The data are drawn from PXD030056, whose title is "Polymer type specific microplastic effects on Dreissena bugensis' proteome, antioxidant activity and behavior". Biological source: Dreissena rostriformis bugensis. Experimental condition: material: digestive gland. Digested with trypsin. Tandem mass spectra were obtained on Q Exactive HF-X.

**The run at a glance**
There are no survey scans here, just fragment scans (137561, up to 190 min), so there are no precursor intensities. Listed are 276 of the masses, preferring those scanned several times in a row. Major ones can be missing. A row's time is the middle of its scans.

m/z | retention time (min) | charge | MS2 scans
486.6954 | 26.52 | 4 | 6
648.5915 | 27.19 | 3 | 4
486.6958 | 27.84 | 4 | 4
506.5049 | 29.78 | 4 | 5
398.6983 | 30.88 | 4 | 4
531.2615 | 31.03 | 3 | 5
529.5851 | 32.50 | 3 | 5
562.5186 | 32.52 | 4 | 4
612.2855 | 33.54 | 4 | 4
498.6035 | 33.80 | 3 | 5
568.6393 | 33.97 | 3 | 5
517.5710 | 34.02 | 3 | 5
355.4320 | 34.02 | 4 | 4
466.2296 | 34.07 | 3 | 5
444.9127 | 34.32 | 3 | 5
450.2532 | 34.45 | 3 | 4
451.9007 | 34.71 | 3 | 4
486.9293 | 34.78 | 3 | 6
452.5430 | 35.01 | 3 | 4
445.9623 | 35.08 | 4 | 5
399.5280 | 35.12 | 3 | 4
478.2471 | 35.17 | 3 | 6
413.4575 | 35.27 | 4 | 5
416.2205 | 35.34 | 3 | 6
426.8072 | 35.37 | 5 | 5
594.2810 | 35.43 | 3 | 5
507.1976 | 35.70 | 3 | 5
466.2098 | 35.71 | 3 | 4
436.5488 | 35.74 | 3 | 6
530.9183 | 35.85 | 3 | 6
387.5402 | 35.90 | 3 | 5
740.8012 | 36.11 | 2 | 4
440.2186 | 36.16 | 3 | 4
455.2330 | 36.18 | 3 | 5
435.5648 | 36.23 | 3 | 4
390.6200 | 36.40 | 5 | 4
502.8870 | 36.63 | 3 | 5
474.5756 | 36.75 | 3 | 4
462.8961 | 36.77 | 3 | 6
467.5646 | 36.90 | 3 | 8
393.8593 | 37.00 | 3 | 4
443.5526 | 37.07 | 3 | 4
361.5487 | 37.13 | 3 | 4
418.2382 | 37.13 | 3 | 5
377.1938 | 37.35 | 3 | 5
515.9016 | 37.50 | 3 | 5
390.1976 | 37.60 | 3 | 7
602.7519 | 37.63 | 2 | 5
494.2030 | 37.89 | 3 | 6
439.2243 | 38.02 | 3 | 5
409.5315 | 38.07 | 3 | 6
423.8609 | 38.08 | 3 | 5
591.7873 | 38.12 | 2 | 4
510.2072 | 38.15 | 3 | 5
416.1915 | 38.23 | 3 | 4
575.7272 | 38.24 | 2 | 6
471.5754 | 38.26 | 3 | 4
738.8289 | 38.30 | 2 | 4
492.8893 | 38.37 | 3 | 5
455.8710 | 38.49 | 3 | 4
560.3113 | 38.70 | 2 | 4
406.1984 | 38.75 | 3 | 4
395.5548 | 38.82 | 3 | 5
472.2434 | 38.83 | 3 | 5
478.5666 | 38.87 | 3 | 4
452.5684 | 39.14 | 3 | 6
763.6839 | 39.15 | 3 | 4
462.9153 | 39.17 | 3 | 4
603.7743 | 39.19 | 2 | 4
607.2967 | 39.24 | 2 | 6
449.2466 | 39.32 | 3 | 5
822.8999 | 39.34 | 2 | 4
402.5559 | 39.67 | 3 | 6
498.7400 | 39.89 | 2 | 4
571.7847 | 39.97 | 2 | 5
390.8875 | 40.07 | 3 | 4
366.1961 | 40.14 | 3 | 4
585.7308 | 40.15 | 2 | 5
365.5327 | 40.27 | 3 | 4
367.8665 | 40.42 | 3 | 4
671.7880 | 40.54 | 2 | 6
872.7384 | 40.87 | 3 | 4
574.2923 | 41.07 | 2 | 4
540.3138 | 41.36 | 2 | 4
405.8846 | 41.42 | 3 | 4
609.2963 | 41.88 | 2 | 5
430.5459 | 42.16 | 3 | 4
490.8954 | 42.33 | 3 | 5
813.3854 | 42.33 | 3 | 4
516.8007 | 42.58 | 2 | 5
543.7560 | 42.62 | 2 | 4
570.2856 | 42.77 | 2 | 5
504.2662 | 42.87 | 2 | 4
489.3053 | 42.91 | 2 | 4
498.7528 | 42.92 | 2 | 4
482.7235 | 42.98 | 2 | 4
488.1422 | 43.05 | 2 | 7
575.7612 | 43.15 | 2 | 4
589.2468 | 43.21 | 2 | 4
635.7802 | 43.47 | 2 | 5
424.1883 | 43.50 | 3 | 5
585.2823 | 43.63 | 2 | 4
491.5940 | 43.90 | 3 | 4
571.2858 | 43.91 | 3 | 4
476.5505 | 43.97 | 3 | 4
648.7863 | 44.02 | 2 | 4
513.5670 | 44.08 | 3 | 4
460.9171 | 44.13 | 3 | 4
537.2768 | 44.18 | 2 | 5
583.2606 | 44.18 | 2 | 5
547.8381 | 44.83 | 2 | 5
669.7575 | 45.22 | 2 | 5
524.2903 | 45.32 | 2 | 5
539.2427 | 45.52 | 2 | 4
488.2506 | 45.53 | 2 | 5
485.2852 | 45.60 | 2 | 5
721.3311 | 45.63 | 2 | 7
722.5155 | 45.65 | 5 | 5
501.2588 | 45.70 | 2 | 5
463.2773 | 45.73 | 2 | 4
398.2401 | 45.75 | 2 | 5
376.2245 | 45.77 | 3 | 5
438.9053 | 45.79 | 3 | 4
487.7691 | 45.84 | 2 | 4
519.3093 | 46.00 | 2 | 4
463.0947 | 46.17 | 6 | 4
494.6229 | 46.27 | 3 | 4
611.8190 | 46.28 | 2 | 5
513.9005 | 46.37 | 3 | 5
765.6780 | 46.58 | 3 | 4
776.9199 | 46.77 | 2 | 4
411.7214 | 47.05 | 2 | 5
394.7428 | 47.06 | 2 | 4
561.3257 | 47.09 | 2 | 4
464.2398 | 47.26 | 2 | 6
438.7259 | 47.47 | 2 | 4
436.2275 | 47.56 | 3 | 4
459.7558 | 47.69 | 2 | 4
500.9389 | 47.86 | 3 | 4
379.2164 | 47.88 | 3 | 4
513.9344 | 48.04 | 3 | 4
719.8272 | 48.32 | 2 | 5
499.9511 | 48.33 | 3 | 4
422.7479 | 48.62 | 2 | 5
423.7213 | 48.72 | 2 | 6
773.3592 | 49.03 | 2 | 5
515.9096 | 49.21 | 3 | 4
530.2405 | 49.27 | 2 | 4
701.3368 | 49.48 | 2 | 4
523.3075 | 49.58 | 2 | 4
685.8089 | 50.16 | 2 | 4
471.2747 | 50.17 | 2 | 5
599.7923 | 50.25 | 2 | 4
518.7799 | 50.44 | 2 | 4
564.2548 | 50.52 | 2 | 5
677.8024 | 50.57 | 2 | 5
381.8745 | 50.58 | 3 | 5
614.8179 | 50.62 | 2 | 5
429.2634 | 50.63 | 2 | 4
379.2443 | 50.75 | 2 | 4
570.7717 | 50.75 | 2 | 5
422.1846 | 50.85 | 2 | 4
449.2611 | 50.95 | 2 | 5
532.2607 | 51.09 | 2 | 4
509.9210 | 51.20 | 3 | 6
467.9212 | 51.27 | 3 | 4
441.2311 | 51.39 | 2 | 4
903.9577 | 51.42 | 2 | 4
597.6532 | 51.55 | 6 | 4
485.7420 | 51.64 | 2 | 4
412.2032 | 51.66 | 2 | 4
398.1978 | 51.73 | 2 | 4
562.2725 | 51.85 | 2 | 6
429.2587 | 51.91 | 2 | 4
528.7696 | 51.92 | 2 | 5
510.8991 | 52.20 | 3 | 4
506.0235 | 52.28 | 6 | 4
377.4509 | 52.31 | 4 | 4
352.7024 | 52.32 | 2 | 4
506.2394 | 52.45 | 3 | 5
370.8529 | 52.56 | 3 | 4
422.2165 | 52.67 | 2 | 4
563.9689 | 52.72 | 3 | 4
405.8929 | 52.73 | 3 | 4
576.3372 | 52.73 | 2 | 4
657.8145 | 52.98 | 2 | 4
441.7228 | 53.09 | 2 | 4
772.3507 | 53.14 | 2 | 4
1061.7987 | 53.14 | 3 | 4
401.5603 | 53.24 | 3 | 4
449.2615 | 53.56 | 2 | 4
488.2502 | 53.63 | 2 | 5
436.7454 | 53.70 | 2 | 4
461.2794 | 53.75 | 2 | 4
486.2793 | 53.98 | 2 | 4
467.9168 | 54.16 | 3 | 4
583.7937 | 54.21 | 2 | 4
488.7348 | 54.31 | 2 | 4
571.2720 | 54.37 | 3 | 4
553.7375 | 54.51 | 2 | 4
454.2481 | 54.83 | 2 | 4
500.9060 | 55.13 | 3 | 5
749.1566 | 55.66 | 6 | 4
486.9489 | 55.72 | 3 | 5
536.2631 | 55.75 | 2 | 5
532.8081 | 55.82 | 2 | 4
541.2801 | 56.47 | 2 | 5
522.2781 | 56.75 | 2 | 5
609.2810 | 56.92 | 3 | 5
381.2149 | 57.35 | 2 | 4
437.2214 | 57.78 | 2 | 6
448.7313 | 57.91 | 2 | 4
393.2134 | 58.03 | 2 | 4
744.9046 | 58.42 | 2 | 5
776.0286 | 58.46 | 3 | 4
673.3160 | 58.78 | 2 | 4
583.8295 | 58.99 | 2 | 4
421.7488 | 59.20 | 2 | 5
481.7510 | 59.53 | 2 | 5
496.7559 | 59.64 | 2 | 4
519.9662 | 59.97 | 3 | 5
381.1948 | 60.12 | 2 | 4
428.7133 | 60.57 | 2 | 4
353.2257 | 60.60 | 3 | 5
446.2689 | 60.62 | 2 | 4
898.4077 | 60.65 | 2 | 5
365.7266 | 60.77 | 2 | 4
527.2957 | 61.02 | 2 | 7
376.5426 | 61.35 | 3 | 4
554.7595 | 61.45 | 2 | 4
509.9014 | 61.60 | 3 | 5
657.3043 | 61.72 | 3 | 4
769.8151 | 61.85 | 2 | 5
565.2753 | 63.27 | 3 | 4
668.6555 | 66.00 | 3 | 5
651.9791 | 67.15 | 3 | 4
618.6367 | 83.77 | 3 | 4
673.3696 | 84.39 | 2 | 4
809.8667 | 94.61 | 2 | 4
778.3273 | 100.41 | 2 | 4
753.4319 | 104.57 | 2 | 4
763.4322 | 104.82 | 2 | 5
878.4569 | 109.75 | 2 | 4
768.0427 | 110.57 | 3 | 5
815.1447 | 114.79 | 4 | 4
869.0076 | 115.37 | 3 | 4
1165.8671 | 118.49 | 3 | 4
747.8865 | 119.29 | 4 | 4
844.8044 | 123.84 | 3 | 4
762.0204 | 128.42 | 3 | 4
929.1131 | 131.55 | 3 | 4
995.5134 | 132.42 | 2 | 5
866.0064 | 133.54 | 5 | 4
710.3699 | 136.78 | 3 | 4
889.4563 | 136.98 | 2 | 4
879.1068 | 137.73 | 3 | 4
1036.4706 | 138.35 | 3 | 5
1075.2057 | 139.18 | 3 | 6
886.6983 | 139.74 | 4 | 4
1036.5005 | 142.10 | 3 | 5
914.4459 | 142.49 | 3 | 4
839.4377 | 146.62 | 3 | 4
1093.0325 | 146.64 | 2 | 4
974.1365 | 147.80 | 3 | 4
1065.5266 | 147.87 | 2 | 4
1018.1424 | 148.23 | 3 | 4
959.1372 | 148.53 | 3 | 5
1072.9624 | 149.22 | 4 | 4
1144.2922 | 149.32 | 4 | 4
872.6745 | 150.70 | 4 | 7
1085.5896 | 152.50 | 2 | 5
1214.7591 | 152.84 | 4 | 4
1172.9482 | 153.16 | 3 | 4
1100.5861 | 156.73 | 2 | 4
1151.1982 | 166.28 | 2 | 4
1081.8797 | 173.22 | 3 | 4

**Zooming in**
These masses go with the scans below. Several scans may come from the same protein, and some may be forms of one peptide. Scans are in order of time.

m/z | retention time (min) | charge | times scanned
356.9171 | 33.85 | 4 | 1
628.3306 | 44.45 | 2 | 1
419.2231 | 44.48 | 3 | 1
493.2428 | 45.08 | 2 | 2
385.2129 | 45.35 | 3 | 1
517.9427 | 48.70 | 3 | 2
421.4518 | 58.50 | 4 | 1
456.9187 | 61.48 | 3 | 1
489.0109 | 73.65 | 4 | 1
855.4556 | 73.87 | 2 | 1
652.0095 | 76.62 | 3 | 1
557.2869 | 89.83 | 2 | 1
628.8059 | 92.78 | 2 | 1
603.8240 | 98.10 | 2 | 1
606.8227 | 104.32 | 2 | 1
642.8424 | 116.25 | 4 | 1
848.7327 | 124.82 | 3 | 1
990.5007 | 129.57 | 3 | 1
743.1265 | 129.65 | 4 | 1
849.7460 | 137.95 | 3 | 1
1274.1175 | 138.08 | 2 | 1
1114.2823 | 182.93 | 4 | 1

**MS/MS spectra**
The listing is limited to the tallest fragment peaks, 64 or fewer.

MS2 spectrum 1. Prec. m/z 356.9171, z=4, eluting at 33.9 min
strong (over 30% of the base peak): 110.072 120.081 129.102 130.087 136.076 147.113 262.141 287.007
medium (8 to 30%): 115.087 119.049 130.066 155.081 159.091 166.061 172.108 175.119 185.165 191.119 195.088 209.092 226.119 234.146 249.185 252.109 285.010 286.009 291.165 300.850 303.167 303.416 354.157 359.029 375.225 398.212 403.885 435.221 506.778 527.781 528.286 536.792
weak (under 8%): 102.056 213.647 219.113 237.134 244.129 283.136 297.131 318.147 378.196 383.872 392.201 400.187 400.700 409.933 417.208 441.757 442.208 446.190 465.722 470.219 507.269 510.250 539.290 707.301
Fragment annotation:
immonium H	110.072
immonium F	120.081
y1-H2O	129.102
y1-NH3	130.087
y1	147.113
immonium W	159.091
y2	234.146
y3	291.165
b6^2	297.131
b7^2	354.157
y4	378.196
y5-H2O	417.208
y5	435.221
internal HGHN	446.190
b7	707.301
Best hit: GGFHGHNPWGSGSK - 0.99
From: GH16 domain-containing protein (DPMN_188878, A0A9D4DRI8, Dreissena polymorpha)

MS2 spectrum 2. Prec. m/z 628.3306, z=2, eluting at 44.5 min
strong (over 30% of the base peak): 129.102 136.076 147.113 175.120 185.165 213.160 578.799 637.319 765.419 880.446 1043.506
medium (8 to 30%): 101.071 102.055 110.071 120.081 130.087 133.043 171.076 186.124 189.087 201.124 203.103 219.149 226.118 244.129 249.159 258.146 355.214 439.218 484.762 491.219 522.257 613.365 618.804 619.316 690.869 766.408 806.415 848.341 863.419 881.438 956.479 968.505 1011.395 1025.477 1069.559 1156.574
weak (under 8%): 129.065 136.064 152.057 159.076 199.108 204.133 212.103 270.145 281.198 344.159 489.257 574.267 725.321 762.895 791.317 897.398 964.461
Fragment annotation:
immonium E	102.055
y1-H2O	129.102
y1-NH3	130.087
immonium Y	136.076
y1	147.113
a2	185.165
internal PT	199.108
b2	213.160
internal DK	244.129
y2-H2O	258.146
y3	439.218
y8^2	522.257
y9^2	578.799
y5	637.319
y6	765.419
y7-NH3	863.419
y7	880.446
y8	1043.506
Best hit: VLYDKPTYEK - 0.99
From: 40S ribosomal protein S25 (DPMN_079627, A0A9D3YTG2, Dreissena polymorpha)

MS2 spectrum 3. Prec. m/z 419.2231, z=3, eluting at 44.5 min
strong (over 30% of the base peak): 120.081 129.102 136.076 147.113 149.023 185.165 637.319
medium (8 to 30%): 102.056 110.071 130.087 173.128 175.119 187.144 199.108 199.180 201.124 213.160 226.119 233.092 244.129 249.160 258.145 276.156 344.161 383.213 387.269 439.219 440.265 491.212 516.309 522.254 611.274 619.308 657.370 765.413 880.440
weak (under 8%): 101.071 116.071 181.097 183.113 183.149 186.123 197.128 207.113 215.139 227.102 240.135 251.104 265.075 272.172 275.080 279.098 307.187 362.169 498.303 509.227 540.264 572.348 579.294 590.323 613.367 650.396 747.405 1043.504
Same neutral mass as scan 2, at another charge and at about the same time. The peaks in common include scan 2's b2, y1, y3, y5, y6, y7, y8 and y8^2.
Fragment annotation:
immonium E	102.056
y1-H2O	129.102
y1-NH3	130.087
immonium Y	136.076
y1	147.113
internal PT-H2O	181.097
a2	185.165
internal PT	199.108
b2	213.160
internal DK	244.129
internal YD-CO	251.104
y2-H2O	258.145
y2	276.156
internal YD	279.098
internal PTY-H2O	344.161
internal PTY	362.169
y6^2	383.213
y3	439.219
internal PTYE	491.212
y8^2	522.254
y4	540.264
y5-H2O	619.308
y5	637.319
y6-H2O	747.405
y6	765.413
y7	880.440
y8	1043.504
Best hit: VLYDKPTYEK - 0.99
From: 40S ribosomal protein S25 (DPMN_079627, A0A9D3YTG2, Dreissena polymorpha)

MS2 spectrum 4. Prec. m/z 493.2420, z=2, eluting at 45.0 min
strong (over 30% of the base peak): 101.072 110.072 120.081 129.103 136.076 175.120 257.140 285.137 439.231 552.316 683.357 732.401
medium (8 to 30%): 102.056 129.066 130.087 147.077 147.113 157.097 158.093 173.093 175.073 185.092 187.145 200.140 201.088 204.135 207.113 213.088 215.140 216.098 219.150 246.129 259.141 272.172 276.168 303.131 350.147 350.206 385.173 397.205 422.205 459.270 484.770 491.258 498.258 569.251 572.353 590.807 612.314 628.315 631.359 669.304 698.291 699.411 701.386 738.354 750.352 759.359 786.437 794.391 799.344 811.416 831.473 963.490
Fragment annotation:
immonium Q	101.072
immonium Y	136.076
a2	147.077
y1-NH3	158.093
b2	175.073
y1	175.120
y2-NH3	259.141
y2	276.168
b3	303.131
y6-H2O^2	397.205
y3-NH3	422.205
y3	439.231
y4	552.316
y5	683.357
y6-NH3	794.391
y6	811.416
Best hit: SSQMIYTR - 0.99
From: 40S ribosomal protein S25 (DPMN_079627, A0A9D3YTG2, Dreissena polymorpha)

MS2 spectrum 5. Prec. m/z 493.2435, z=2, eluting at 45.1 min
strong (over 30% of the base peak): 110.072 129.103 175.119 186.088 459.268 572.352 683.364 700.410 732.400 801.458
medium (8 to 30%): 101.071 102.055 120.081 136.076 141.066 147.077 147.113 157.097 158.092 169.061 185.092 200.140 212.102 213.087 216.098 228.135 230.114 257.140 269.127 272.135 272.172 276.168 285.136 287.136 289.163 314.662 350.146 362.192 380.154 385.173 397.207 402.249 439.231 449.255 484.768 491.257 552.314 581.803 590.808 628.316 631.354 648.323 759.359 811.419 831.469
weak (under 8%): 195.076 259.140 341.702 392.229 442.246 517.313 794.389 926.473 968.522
Same precursor as scan 4 and at about the same time. The peaks in common include scan 4's y1, y2, y3, y4, y5 and y6.
Fragment annotation:
immonium Q	101.071
immonium Y	136.076
a2	147.077
y1-NH3	158.092
y1	175.119
y2-NH3	259.140
y2	276.168
y6-H2O^2	397.207
y3	439.231
y4	552.314
y5	683.364
y6-NH3	794.389
y6	811.419
Best hit: SSQMIYTR - 0.99
From: 40S ribosomal protein S25 (DPMN_079627, A0A9D3YTG2, Dreissena polymorpha)

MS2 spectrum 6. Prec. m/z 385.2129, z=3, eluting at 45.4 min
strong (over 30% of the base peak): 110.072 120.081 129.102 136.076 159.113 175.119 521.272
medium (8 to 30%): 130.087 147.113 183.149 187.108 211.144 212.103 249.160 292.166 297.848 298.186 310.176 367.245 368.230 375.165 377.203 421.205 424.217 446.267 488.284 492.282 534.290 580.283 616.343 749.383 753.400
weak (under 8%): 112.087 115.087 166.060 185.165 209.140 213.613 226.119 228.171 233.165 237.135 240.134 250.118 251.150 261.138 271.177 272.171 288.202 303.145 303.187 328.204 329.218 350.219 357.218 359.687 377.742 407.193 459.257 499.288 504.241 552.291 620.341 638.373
Fragment annotation:
y1-H2O	129.102
y1-NH3	130.087
immonium Y	136.076
y1	147.113
a2	249.160
y4^2	261.138
y2-H2O	292.166
y2	310.176
internal PNY	375.165
y3-NH3	407.193
internal YKE	421.205
y3	424.217
y4-NH3	504.241
y4	521.272
b4	534.290
y5	620.341
y6	749.383
Best hit: LYKEVPNYK - 0.99
From: 40S ribosomal protein S25 (DPMN_079627, A0A9D3YTG2, Dreissena polymorpha)

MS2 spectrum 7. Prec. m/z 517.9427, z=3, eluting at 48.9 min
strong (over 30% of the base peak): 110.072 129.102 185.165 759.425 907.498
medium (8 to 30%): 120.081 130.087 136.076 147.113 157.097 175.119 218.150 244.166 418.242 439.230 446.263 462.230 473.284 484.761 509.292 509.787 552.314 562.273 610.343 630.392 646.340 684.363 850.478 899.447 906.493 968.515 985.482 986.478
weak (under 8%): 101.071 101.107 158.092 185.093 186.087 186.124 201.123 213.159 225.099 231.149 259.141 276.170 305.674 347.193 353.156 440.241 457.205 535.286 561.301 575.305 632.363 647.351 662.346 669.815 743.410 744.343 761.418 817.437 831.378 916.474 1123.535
Fragment annotation:
immonium K	101.107
immonium H	110.072
immonium Y	136.076
y1-NH3	158.092
y1	175.119
a2	185.165
b2	213.159
y2-NH3	259.141
y2	276.170
y3	439.230
y4-NH3	535.286
y4	552.314
y9^2	562.273
y11^2	669.815
y8	986.478
y9	1123.535
Best hit: LVSKHSSQ(deam)MIYTR as its M+1 isotope - 0.45 / LVSKHSSQMIYTR as its M+2 isotope - 0.40
The 1 Da shift has two readings: isotope or deamidation.
From: 40S ribosomal protein S25 (DPMN_079627, A0A9D3YTG2, Dreissena polymorpha)

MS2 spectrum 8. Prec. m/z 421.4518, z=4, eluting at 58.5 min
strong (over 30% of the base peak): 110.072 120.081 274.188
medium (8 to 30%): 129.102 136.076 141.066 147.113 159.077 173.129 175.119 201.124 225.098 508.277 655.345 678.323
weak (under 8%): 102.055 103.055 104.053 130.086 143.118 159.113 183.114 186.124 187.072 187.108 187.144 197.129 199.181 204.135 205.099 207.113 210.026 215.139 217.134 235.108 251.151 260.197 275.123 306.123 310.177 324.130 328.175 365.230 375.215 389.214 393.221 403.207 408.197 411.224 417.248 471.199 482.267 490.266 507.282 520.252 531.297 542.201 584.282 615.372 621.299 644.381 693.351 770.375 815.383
Fragment annotation:
immonium E	102.055
immonium M	104.053
immonium H	110.072
immonium F	120.081
internal GT-H2O	141.066
internal GT	159.077
y1	175.119
internal GE	187.072
b2	205.099
internal LH	251.151
y2	274.188
internal HH	275.123
internal GEH-H2O	306.123
internal GEH	324.130
y3	389.214
y7^2	408.197
b4	471.199
y4	520.252
y5	621.299
y6	678.323
y7	815.383
Best hit: FGEHFLHHGTMDVR - 0.99
From: GH16 domain-containing protein (DPMN_188878, A0A9D4DRI8, Dreissena polymorpha)

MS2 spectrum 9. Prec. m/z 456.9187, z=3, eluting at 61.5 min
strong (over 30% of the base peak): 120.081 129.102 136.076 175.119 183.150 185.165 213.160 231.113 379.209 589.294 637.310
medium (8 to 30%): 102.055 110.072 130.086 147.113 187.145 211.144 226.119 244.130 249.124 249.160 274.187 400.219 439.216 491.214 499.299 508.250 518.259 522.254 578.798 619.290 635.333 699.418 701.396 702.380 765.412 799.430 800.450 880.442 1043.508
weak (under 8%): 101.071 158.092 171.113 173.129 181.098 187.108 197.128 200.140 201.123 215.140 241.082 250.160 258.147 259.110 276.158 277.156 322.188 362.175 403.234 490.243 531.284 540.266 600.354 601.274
Relative to scan 3, this peptide measures about 113.09 Da heavier. Recurring here: scan 3's y2, y3, y4, y5, y6, y7, y8 and y8^2.
Fragment annotation:
immonium E	102.055
y1-H2O	129.102
y1-NH3	130.086
immonium Y	136.076
y1	147.113
a2	185.165
b2	213.160
y2-H2O	258.147
y2	276.158
y3	439.216
internal PTYE	491.214
y8^2	522.254
y4	540.266
y9^2	578.798
y5	637.310
y6	765.412
y7	880.442
y8	1043.508
Best hit: LVLYDKPTYEK - 0.99
From: 40S ribosomal protein S25 (DPMN_079627, A0A9D3YTG2, Dreissena polymorpha)

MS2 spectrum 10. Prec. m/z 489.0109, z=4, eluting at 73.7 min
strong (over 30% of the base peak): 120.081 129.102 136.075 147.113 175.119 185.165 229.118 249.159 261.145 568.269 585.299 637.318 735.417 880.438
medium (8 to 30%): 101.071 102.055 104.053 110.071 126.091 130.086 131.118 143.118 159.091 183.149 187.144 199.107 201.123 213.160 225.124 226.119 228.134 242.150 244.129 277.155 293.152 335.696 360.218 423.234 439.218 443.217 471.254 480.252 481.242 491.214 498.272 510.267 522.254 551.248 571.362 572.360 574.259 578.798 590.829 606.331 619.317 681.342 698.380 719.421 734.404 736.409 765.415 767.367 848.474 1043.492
Compared with scan 9, this peptide measures about 584.28 Da heavier. Shared peaks include scan 9's y1, y3, y5, y6, y7, y8, y8^2 and y9^2.
Fragment annotation:
immonium E	102.055
y1-H2O	129.102
y1-NH3	130.086
immonium Y	136.075
y1	147.113
b2-H2O	226.119
b2	244.129
b5^2	293.152
y3	439.218
b4	471.254
internal PTYE	491.214
y8^2	522.254
b5-NH3	568.269
y9^2	578.798
b5	585.299
y5	637.318
b6	698.380
y6	765.415
y7	880.438
y8	1043.492
Best hit: DKLNNLVLYDKPTYEK - 0.99
From: 40S ribosomal protein S25 (DPMN_079627, A0A9D3YTG2, Dreissena polymorpha)

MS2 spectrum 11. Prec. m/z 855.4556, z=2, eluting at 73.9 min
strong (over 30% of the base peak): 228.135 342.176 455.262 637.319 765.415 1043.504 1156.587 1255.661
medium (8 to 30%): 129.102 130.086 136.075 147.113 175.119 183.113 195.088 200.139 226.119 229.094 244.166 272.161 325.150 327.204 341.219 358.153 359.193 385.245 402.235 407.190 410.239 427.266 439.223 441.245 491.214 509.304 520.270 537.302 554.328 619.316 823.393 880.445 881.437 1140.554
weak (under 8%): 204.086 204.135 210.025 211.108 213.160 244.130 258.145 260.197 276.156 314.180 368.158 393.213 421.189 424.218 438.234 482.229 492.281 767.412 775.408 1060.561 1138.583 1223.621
Compared with scan 10, the neutral mass is about 243.12 Da lighter. The peaks in common include scan 10's y1, y3, y5, y6, y7 and y8. Shifted by that mass: scan 10's b4 to 228.135 (b2 here), b5 to 342.176 (b3 here), b6 to 455.262 (b4 here).
Fragment annotation:
y1-H2O	129.102
y1-NH3	130.086
immonium Y	136.075
y1	147.113
a2	200.139
b2-NH3	211.108
internal LV	213.160
b2	228.135
internal NN	229.094
internal DK	244.130
y2-H2O	258.145
y2	276.156
a3	314.180
b3-NH3	325.150
internal NLV	327.204
b3	342.176
internal YDK	407.190
a4	427.266
b4-NH3	438.234
y3	439.223
internal NNLV	441.245
b4	455.262
internal PTYE	491.214
b9^2	537.302
b5	554.328
y5	637.319
y6	765.415
y7	880.445
y8	1043.504
y9-H2O	1138.583
y9	1156.587
y10	1255.661
Best hit: LNNLVLYDKPTYEK - 0.99
From: 40S ribosomal protein S25 (DPMN_079627, A0A9D3YTG2, Dreissena polymorpha)

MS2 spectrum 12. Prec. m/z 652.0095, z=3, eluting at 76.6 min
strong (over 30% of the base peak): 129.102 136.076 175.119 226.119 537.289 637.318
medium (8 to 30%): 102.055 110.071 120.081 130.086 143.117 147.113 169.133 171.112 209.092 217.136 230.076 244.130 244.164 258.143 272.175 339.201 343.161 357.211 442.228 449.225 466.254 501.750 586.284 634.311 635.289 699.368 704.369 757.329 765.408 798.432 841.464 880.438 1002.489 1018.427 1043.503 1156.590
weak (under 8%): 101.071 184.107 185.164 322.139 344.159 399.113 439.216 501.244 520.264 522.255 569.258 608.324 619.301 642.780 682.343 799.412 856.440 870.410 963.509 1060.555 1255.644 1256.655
Against scan 10, this peptide measures about 0.99 Da heavier. Shared peaks include that scan's b2, y1, y3, y5, y6, y7, y8 and y8^2. Moved by the same mass: scan 10's b5 to 586.284, b6 to 699.368.
Fragment annotation:
immonium E	102.055
y1-H2O	129.102
y1-NH3	130.086
immonium Y	136.076
y1	147.113
b2-H2O	226.119
b2	244.130
y2-H2O	258.143
b3-H2O	339.201
internal LN(deam)N	343.161
b3	357.211
y3	439.216
internal N(deam)NLV	442.228
y8^2	522.255
b5-NH3	569.258
b5	586.284
y5-H2O	619.301
y5	637.318
b6-NH3	682.343
b6	699.368
y6	765.408
b7	798.432
y13^2	799.412
y7	880.438
y8	1043.503
y9	1156.590
y10	1255.644
y10 isotope	1256.655
Best hit: DKLN(deam)NLVLYDKPTYEK - 0.55 / DKLNN(deam)LVLYDKPTYEK - 0.45
Same sequence; the site is what is uncertain.
From: 40S ribosomal protein S25 (DPMN_079627, A0A9D3YTG2, Dreissena polymorpha)

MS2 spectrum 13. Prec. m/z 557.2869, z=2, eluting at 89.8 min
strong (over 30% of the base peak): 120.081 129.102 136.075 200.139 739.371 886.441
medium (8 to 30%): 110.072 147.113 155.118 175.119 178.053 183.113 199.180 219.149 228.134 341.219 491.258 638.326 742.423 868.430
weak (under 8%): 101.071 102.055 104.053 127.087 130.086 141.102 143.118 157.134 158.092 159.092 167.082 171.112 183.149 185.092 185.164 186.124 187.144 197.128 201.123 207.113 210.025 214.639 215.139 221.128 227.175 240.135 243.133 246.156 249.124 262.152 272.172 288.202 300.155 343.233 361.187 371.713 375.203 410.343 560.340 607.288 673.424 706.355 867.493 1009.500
Fragment annotation:
immonium Q	101.071
immonium F	120.081
y1-NH3	158.092
y1	175.119
a2	200.139
internal FT-CO	221.128
b2	228.134
internal FT	249.124
y2	262.152
y6-H2O^2	361.187
b3	375.203
y4	491.258
y5	638.326
b6-H2O	706.355
y6	739.371
y7-H2O	868.430
y7	886.441
Best hit: NIFTFTQSR - 0.99
From: UTP--glucose-1-phosphate uridylyltransferase (DPMN_088447, A0A9D4QXW2, Dreissena polymorpha)

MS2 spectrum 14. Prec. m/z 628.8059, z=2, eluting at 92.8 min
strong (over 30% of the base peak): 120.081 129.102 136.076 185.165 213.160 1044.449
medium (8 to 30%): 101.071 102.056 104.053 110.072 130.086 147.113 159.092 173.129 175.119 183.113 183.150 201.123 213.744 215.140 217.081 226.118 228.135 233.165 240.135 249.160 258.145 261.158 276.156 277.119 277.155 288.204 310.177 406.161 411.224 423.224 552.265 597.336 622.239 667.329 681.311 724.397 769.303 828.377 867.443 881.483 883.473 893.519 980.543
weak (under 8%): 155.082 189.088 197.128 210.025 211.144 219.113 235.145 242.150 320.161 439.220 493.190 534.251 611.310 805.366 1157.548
Fragment annotation:
immonium E	102.056
immonium F	120.081
y1-H2O	129.102
y1-NH3	130.086
y1	147.113
a2	185.165
b2	213.160
y2-H2O	258.145
y2	276.156
internal EFE	406.161
b4-H2O	411.224
y3	423.224
internal SEFE	493.190
y4-H2O	534.251
y4	552.265
y5	681.311
y6	828.377
y8	1044.449
y9	1157.548
Best hit: VLSEFEEFEK - 0.99
From: UTP--glucose-1-phosphate uridylyltransferase (DPMN_088447, A0A9D4QXW2, Dreissena polymorpha)

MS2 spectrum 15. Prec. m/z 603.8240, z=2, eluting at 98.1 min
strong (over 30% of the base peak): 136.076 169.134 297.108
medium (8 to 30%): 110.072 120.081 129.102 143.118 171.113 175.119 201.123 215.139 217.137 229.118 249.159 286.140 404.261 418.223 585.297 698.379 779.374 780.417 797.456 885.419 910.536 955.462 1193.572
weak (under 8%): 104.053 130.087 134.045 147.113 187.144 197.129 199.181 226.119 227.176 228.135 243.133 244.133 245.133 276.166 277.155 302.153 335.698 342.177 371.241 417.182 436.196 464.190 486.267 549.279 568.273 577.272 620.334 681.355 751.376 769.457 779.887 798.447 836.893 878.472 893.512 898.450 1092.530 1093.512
Compared with scan 10, the neutral mass is about 746.38 Da lighter. Shared peaks include that scan's b2, b5 and b6. Shifted by that mass: that scan's y8 to 297.108 (y2 here).
Fragment annotation:
y1	134.045
immonium Y	136.076
b2-H2O	226.119
b2	244.133
y2	297.108
internal LNN	342.177
b5-NH3	568.273
b5	585.297
b6-NH3	681.355
b6	698.379
a7	769.457
b7-NH3	780.417
b7	797.456
b8-NH3	893.512
b8	910.536
Best hit: DKLNNLVLYD - 0.99
From: 40S ribosomal protein S25 (DPMN_079627, A0A9D3YTG2, Dreissena polymorpha)

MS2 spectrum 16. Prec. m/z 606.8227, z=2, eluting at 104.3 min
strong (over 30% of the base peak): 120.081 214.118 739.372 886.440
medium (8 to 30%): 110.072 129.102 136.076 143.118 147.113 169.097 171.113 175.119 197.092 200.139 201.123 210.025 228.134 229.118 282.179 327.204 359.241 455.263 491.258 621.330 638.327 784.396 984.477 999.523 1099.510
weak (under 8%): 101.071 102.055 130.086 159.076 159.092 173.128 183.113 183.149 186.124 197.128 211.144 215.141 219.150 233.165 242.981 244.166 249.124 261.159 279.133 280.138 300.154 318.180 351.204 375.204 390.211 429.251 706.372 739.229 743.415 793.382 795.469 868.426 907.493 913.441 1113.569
Compared with scan 13, the neutral mass is about 99.07 Da heavier. Shared peaks include scan 13's y1, y4, y5, y6 and y7. Moved by the same mass: that scan's b2 to 327.204 (b3 here).
Fragment annotation:
immonium Q	101.071
immonium F	120.081
y1	175.119
a2	186.124
b2-NH3	197.092
internal NI-CO	200.139
b2	214.118
internal NI	228.134
internal IF-CO	233.165
internal FT	249.124
internal IF	261.159
b3	327.204
internal NIF	375.204
y3	390.211
y4	491.258
y5	638.327
y6	739.372
y7-H2O	868.426
y7	886.440
y8	999.523
y9	1113.569
Best hit: VNIFTFTQSR - 0.99
From: UTP--glucose-1-phosphate uridylyltransferase (DPMN_088447, A0A9D4QXW2, Dreissena polymorpha)

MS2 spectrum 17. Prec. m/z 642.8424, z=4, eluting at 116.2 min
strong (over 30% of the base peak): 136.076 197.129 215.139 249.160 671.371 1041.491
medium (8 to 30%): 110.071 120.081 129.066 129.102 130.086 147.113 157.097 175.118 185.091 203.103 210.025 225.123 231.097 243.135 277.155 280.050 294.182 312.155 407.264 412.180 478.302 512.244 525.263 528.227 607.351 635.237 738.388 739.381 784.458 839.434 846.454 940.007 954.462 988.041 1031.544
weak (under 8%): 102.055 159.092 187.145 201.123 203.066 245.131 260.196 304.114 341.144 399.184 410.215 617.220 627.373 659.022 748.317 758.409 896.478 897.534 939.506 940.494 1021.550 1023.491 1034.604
Fragment annotation:
immonium E	102.055
immonium H	110.071
y1-H2O	129.102
y1-NH3	130.086
immonium Y	136.076
y1	147.113
immonium W	159.092
a2	249.160
y2	260.196
b2	277.155
internal PNE	341.144
internal PSVD	399.184
internal PNEA	412.180
internal PNEAI	525.263
y17^3	659.022
y6	671.371
y7	784.458
y14^2	846.454
y8	897.534
y16^2	939.506
y16^2 isotope	940.007
b16-H2O^2	940.494
y17^2	988.041
y18^2	1031.544
y9	1034.604
Best hit: YLTESPSVDWDKLHLLPNEAIK - 0.90
From: UTP--glucose-1-phosphate uridylyltransferase (DPMN_088447, A0A9D4QXW2, Dreissena polymorpha)

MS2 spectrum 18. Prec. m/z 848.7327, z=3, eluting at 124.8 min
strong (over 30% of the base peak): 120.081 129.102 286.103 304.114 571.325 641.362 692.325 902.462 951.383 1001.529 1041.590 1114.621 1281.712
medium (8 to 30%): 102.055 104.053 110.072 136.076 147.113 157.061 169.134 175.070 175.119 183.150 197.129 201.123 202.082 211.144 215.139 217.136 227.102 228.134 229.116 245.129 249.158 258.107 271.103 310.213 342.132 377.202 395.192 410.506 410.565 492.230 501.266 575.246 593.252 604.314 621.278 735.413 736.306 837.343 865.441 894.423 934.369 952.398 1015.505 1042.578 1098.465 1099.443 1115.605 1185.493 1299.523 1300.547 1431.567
Fragment annotation:
immonium E	102.055
immonium M	104.053
immonium F	120.081
y1-H2O	129.102
immonium Y	136.076
y1	147.113
internal VP-CO	169.134
internal PL-CO	183.150
internal VP	197.129
internal NS	202.082
internal PL	211.144
internal LM-CO	217.136
internal LM	245.129
internal VPL	310.213
y3	377.202
b7^2	395.192
y4	492.230
b9^2	501.266
b5-H2O	575.246
b5	593.252
y5	621.278
b6	692.325
y6	736.306
y7	837.343
b8	902.462
y8-NH3	934.369
y8	951.383
b9	1001.529
y9	1098.465
b10	1114.621
y10	1185.493
y11	1299.523
Best hit: KYDADVPLVLMNSFNTDEDTEK - 0.99
From: UTP--glucose-1-phosphate uridylyltransferase (DPMN_088447, A0A9D4QXW2, Dreissena polymorpha)

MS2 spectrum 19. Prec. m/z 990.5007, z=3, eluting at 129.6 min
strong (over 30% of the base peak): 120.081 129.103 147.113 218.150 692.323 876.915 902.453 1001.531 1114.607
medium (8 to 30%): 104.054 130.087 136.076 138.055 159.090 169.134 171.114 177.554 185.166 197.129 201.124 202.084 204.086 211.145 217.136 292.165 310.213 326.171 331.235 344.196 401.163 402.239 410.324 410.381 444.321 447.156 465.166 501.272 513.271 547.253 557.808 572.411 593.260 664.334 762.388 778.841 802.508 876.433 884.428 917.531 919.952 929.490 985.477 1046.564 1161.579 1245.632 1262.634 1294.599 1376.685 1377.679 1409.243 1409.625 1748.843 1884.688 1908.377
Against scan 18, this peptide measures about 425.30 Da heavier. Recurring here: scan 18's b5, b6, b8, b9, b9^2, b10 and y1. Shifted by that mass: scan 18's y3 to 802.508 (y7 here), y4 to 917.531 (y8 here), y5 to 1046.564 (y9 here), y7 to 1262.634 (y11 here), y8 to 1376.685 (y12 here).
Fragment annotation:
immonium M	104.054
immonium F	120.081
y1-H2O	129.103
y1-NH3	130.087
immonium Y	136.076
y1	147.113
internal VP-CO	169.134
internal VP	197.129
y2-NH3	201.124
internal NS	202.084
internal PL	211.145
y2	218.150
b2	292.165
internal VPL	310.213
y3	331.235
internal DADV	401.163
y4	444.321
b9^2	501.272
b10^2	557.808
y5	572.411
b5	593.260
a6	664.334
b6	692.323
y13^2	762.388
y7	802.508
b8	902.453
y8	917.531
b9	1001.531
y9	1046.564
b10	1114.607
y10	1161.579
b11	1245.632
y11	1262.634
y12	1376.685
y12 isotope	1377.679
Best hit: KYDADVPLVLMNSFNTDEDTEKILAK - 0.99
From: UTP--glucose-1-phosphate uridylyltransferase (DPMN_088447, A0A9D4QXW2, Dreissena polymorpha)

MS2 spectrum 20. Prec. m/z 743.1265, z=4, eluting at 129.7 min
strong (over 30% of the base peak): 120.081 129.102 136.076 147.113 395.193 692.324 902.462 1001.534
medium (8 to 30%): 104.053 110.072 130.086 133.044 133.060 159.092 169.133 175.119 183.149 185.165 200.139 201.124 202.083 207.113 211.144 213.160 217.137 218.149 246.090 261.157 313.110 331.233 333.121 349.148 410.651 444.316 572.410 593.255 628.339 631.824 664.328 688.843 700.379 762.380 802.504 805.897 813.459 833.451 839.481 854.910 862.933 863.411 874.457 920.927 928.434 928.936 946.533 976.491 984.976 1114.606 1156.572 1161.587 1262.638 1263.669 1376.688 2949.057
The same neutral mass as scan 19, at another charge and at about the same time. Shared peaks include scan 19's y3, y4, y5, y7, y10, y11, y12 and y13^2.
Fragment annotation:
immonium M	104.053
immonium F	120.081
y1-H2O	129.102
y1-NH3	130.086
immonium Y	136.076
y1	147.113
internal PL-CO	183.149
internal LV-CO	185.165
y2-H2O	200.139
y2-NH3	201.124
internal NS	202.083
internal PL	211.144
internal LV	213.160
y2	218.149
internal MN	246.090
y3	331.233
internal MNS	333.121
internal NSF	349.148
b7^2	395.193
y4	444.316
y5	572.410
b5	593.255
y11^2	631.824
a6	664.328
y12^2	688.843
b6	692.324
y13^2	762.380
y7	802.504
y14^2	805.897
y15^2	862.933
b8	902.462
y16^2	928.434
y16^2 isotope	928.936
y17^2	984.976
b9	1001.534
b10	1114.606
y10	1161.587
y11	1262.638
y12	1376.688
Best hit: KYDADVPLVLMNSFNTDEDTEKILAK - 0.99
From: UTP--glucose-1-phosphate uridylyltransferase (DPMN_088447, A0A9D4QXW2, Dreissena polymorpha)

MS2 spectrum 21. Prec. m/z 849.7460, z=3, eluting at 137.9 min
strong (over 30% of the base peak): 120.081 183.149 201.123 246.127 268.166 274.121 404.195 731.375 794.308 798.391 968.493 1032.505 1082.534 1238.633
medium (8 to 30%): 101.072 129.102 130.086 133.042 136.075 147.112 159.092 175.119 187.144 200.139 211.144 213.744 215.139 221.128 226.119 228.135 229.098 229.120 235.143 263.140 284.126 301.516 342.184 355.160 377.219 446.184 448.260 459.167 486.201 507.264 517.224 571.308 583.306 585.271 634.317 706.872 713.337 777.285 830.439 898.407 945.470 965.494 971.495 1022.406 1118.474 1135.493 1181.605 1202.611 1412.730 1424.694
Fragment annotation:
immonium Q	101.072
y1-H2O	129.102
y1-NH3	130.086
immonium C(cam)	133.042
immonium Y	136.075
y1	147.112
a2	235.143
b2	263.140
internal PIG	268.166
internal PGE	284.126
internal PML	342.184
internal PGEA	355.160
y3	377.219
y4	448.260
internal PGEAM	486.201
internal PIGLSD	583.306
internal PGEAMV	585.271
y6	634.317
y14^2	706.872
y7	731.375
b6-NH3	777.285
b6	794.308
y8	830.439
y9	945.470
b8	1022.406
y10	1032.505
b9-NH3	1118.474
b9	1135.493
y12	1202.611
y14	1412.730
Best hit: VYC(cam)ENQPMLPIGLSDVPGEAMVK - 0.99
From: Casein kinase II subunit beta (DPMN_154054, A0A9D4J5D4, Dreissena polymorpha)

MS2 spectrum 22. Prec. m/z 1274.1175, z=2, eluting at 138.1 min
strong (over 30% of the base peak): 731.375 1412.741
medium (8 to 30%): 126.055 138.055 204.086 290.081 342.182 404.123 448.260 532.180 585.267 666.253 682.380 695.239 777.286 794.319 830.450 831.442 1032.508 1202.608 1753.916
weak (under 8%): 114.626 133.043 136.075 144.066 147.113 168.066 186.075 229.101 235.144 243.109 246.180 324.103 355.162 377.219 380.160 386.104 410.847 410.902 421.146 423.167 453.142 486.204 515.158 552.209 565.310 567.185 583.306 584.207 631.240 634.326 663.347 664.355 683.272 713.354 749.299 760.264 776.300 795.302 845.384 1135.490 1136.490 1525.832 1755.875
Same neutral mass as scan 21, at another charge and at about the same time. Recurring here: that scan's y3, y4, y6, y7, y8, y10, y12 and y14.
Fragment annotation:
immonium C(cam)	133.043
immonium Y	136.075
y1	147.113
internal PM	229.101
a2	235.144
internal NQ	243.109
y2	246.180
internal C(cam)E	290.081
internal YC(cam)	324.103
internal PML	342.182
internal PGEA	355.162
y3	377.219
internal C(cam)EN	404.123
b3	423.167
y4	448.260
internal YC(cam)E	453.142
internal PGEAM	486.204
internal C(cam)ENQ	532.180
b4	552.209
internal YC(cam)EN	567.185
internal PIGLSD	583.306
internal PGEAMV	585.267
y6	634.326
b5	666.253
y7-H2O	713.354
y7	731.375
b6-H2O	776.300
b6-NH3	777.286
b6	794.319
y8	830.450
y10	1032.508
b9	1135.490
b9 isotope	1136.490
y12	1202.608
y14	1412.741
y15	1525.832
y17	1753.916
Best hit: VYC(cam)ENQPMLPIGLSDVPGEAMVK - 0.99
From: Casein kinase II subunit beta (DPMN_154054, A0A9D4J5D4, Dreissena polymorpha)

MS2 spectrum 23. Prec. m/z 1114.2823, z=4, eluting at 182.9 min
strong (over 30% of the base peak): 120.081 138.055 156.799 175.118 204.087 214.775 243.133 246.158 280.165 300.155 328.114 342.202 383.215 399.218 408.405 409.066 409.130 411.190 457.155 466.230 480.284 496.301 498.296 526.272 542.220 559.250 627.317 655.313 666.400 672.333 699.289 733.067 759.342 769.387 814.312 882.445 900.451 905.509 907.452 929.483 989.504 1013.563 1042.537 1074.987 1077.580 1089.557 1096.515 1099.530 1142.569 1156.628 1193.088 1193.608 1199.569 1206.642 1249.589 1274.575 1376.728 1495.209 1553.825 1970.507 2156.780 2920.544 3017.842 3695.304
Fragment annotation:
y1	175.118
y2	246.158
internal ALD	300.155
internal PDD	328.114
internal ILD	342.202
y3	383.215
b4-NH3	411.190
internal EPDD	457.155
y4	496.301
b5-NH3	542.220
b5	559.250
b6-NH3	655.313
y6	666.400
b6	672.333
b8-H2O	882.445
b8	900.451
b10	1142.569
y21^2	1193.088
Best hit: QALDMILDLEPDDELEDNPNQSDLIEQAAEM(ox)LYGLIHAR - 0.90
From: Casein kinase II subunit beta (DPMN_154054, A0A9D4J5D4, Dreissena polymorpha)

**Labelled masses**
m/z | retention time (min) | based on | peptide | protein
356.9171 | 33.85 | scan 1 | GGFHGHNPWGSGSK | GH16 domain-containing protein (A0A9D4DRI8)
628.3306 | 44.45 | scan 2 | VLYDKPTYEK | 40S ribosomal protein S25 (A0A9D3YTG2)
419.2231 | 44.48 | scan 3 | VLYDKPTYEK | 40S ribosomal protein S25 (A0A9D3YTG2)
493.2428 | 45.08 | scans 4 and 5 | SSQMIYTR | 40S ribosomal protein S25 (A0A9D3YTG2)
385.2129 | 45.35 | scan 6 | LYKEVPNYK | 40S ribosomal protein S25 (A0A9D3YTG2)
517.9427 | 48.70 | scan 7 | LVSKHSSQ(deam)MIYTR as its M+1 isotope (uncertain) | 40S ribosomal protein S25 (A0A9D3YTG2)
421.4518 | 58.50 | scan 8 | FGEHFLHHGTMDVR | GH16 domain-containing protein (A0A9D4DRI8)
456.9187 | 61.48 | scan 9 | LVLYDKPTYEK | 40S ribosomal protein S25 (A0A9D3YTG2)
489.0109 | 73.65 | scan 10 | DKLNNLVLYDKPTYEK | 40S ribosomal protein S25 (A0A9D3YTG2)
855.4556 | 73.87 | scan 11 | LNNLVLYDKPTYEK | 40S ribosomal protein S25 (A0A9D3YTG2)
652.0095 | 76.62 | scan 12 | DKLN(deam)NLVLYDKPTYEK (site uncertain) | 40S ribosomal protein S25 (A0A9D3YTG2)
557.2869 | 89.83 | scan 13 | NIFTFTQSR | UTP--glucose-1-phosphate uridylyltransferase (A0A9D4QXW2)
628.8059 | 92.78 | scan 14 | VLSEFEEFEK | UTP--glucose-1-phosphate uridylyltransferase (A0A9D4QXW2)
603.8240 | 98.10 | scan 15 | DKLNNLVLYD | 40S ribosomal protein S25 (A0A9D3YTG2)
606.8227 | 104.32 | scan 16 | VNIFTFTQSR | UTP--glucose-1-phosphate uridylyltransferase (A0A9D4QXW2)
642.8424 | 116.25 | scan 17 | YLTESPSVDWDKLHLLPNEAIK | UTP--glucose-1-phosphate uridylyltransferase (A0A9D4QXW2)
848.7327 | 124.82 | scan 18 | KYDADVPLVLMNSFNTDEDTEK | UTP--glucose-1-phosphate uridylyltransferase (A0A9D4QXW2)
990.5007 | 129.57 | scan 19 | KYDADVPLVLMNSFNTDEDTEKILAK | UTP--glucose-1-phosphate uridylyltransferase (A0A9D4QXW2)
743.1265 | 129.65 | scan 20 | KYDADVPLVLMNSFNTDEDTEKILAK | UTP--glucose-1-phosphate uridylyltransferase (A0A9D4QXW2)
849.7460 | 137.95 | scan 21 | VYC(cam)ENQPMLPIGLSDVPGEAMVK | Casein kinase II subunit beta (A0A9D4J5D4)
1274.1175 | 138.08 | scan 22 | VYC(cam)ENQPMLPIGLSDVPGEAMVK | Casein kinase II subunit beta (A0A9D4J5D4)
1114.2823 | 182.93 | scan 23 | QALDMILDLEPDDELEDNPNQSDLIEQAAEM(ox)LYGLIHAR | Casein kinase II subunit beta (A0A9D4J5D4)

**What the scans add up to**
- Scans 1 and 8: 2 peptides of GH16 domain-containing protein (DPMN_188878, A0A9D4DRI8, Dreissena polymorpha). These scans cover residues 207-220 and 386-399 of its 473 residues.
- Scans 2, 3, 4, 5, 6, 7, 9, 10, 11, 12 and 15: 8 peptides of 40S ribosomal protein S25 (DPMN_079627, A0A9D3YTG2, Dreissena polymorpha). These scans cover residues 41-65 and 98-110 of its 117 residues.
- Scans 13, 14, 16, 17, 18, 19 and 20: 6 peptides of UTP--glucose-1-phosphate uridylyltransferase (DPMN_088447, A0A9D4QXW2, Dreissena polymorpha). These scans cover residues 53-62, 67-88, 152-177 and 183-192 of its 603 residues.
- Scans 21, 22 and 23: 2 peptides of Casein kinase II subunit beta (DPMN_154054, A0A9D4J5D4, Dreissena polymorpha). These scans cover residues 85-123 and 149-171 of its 258 residues.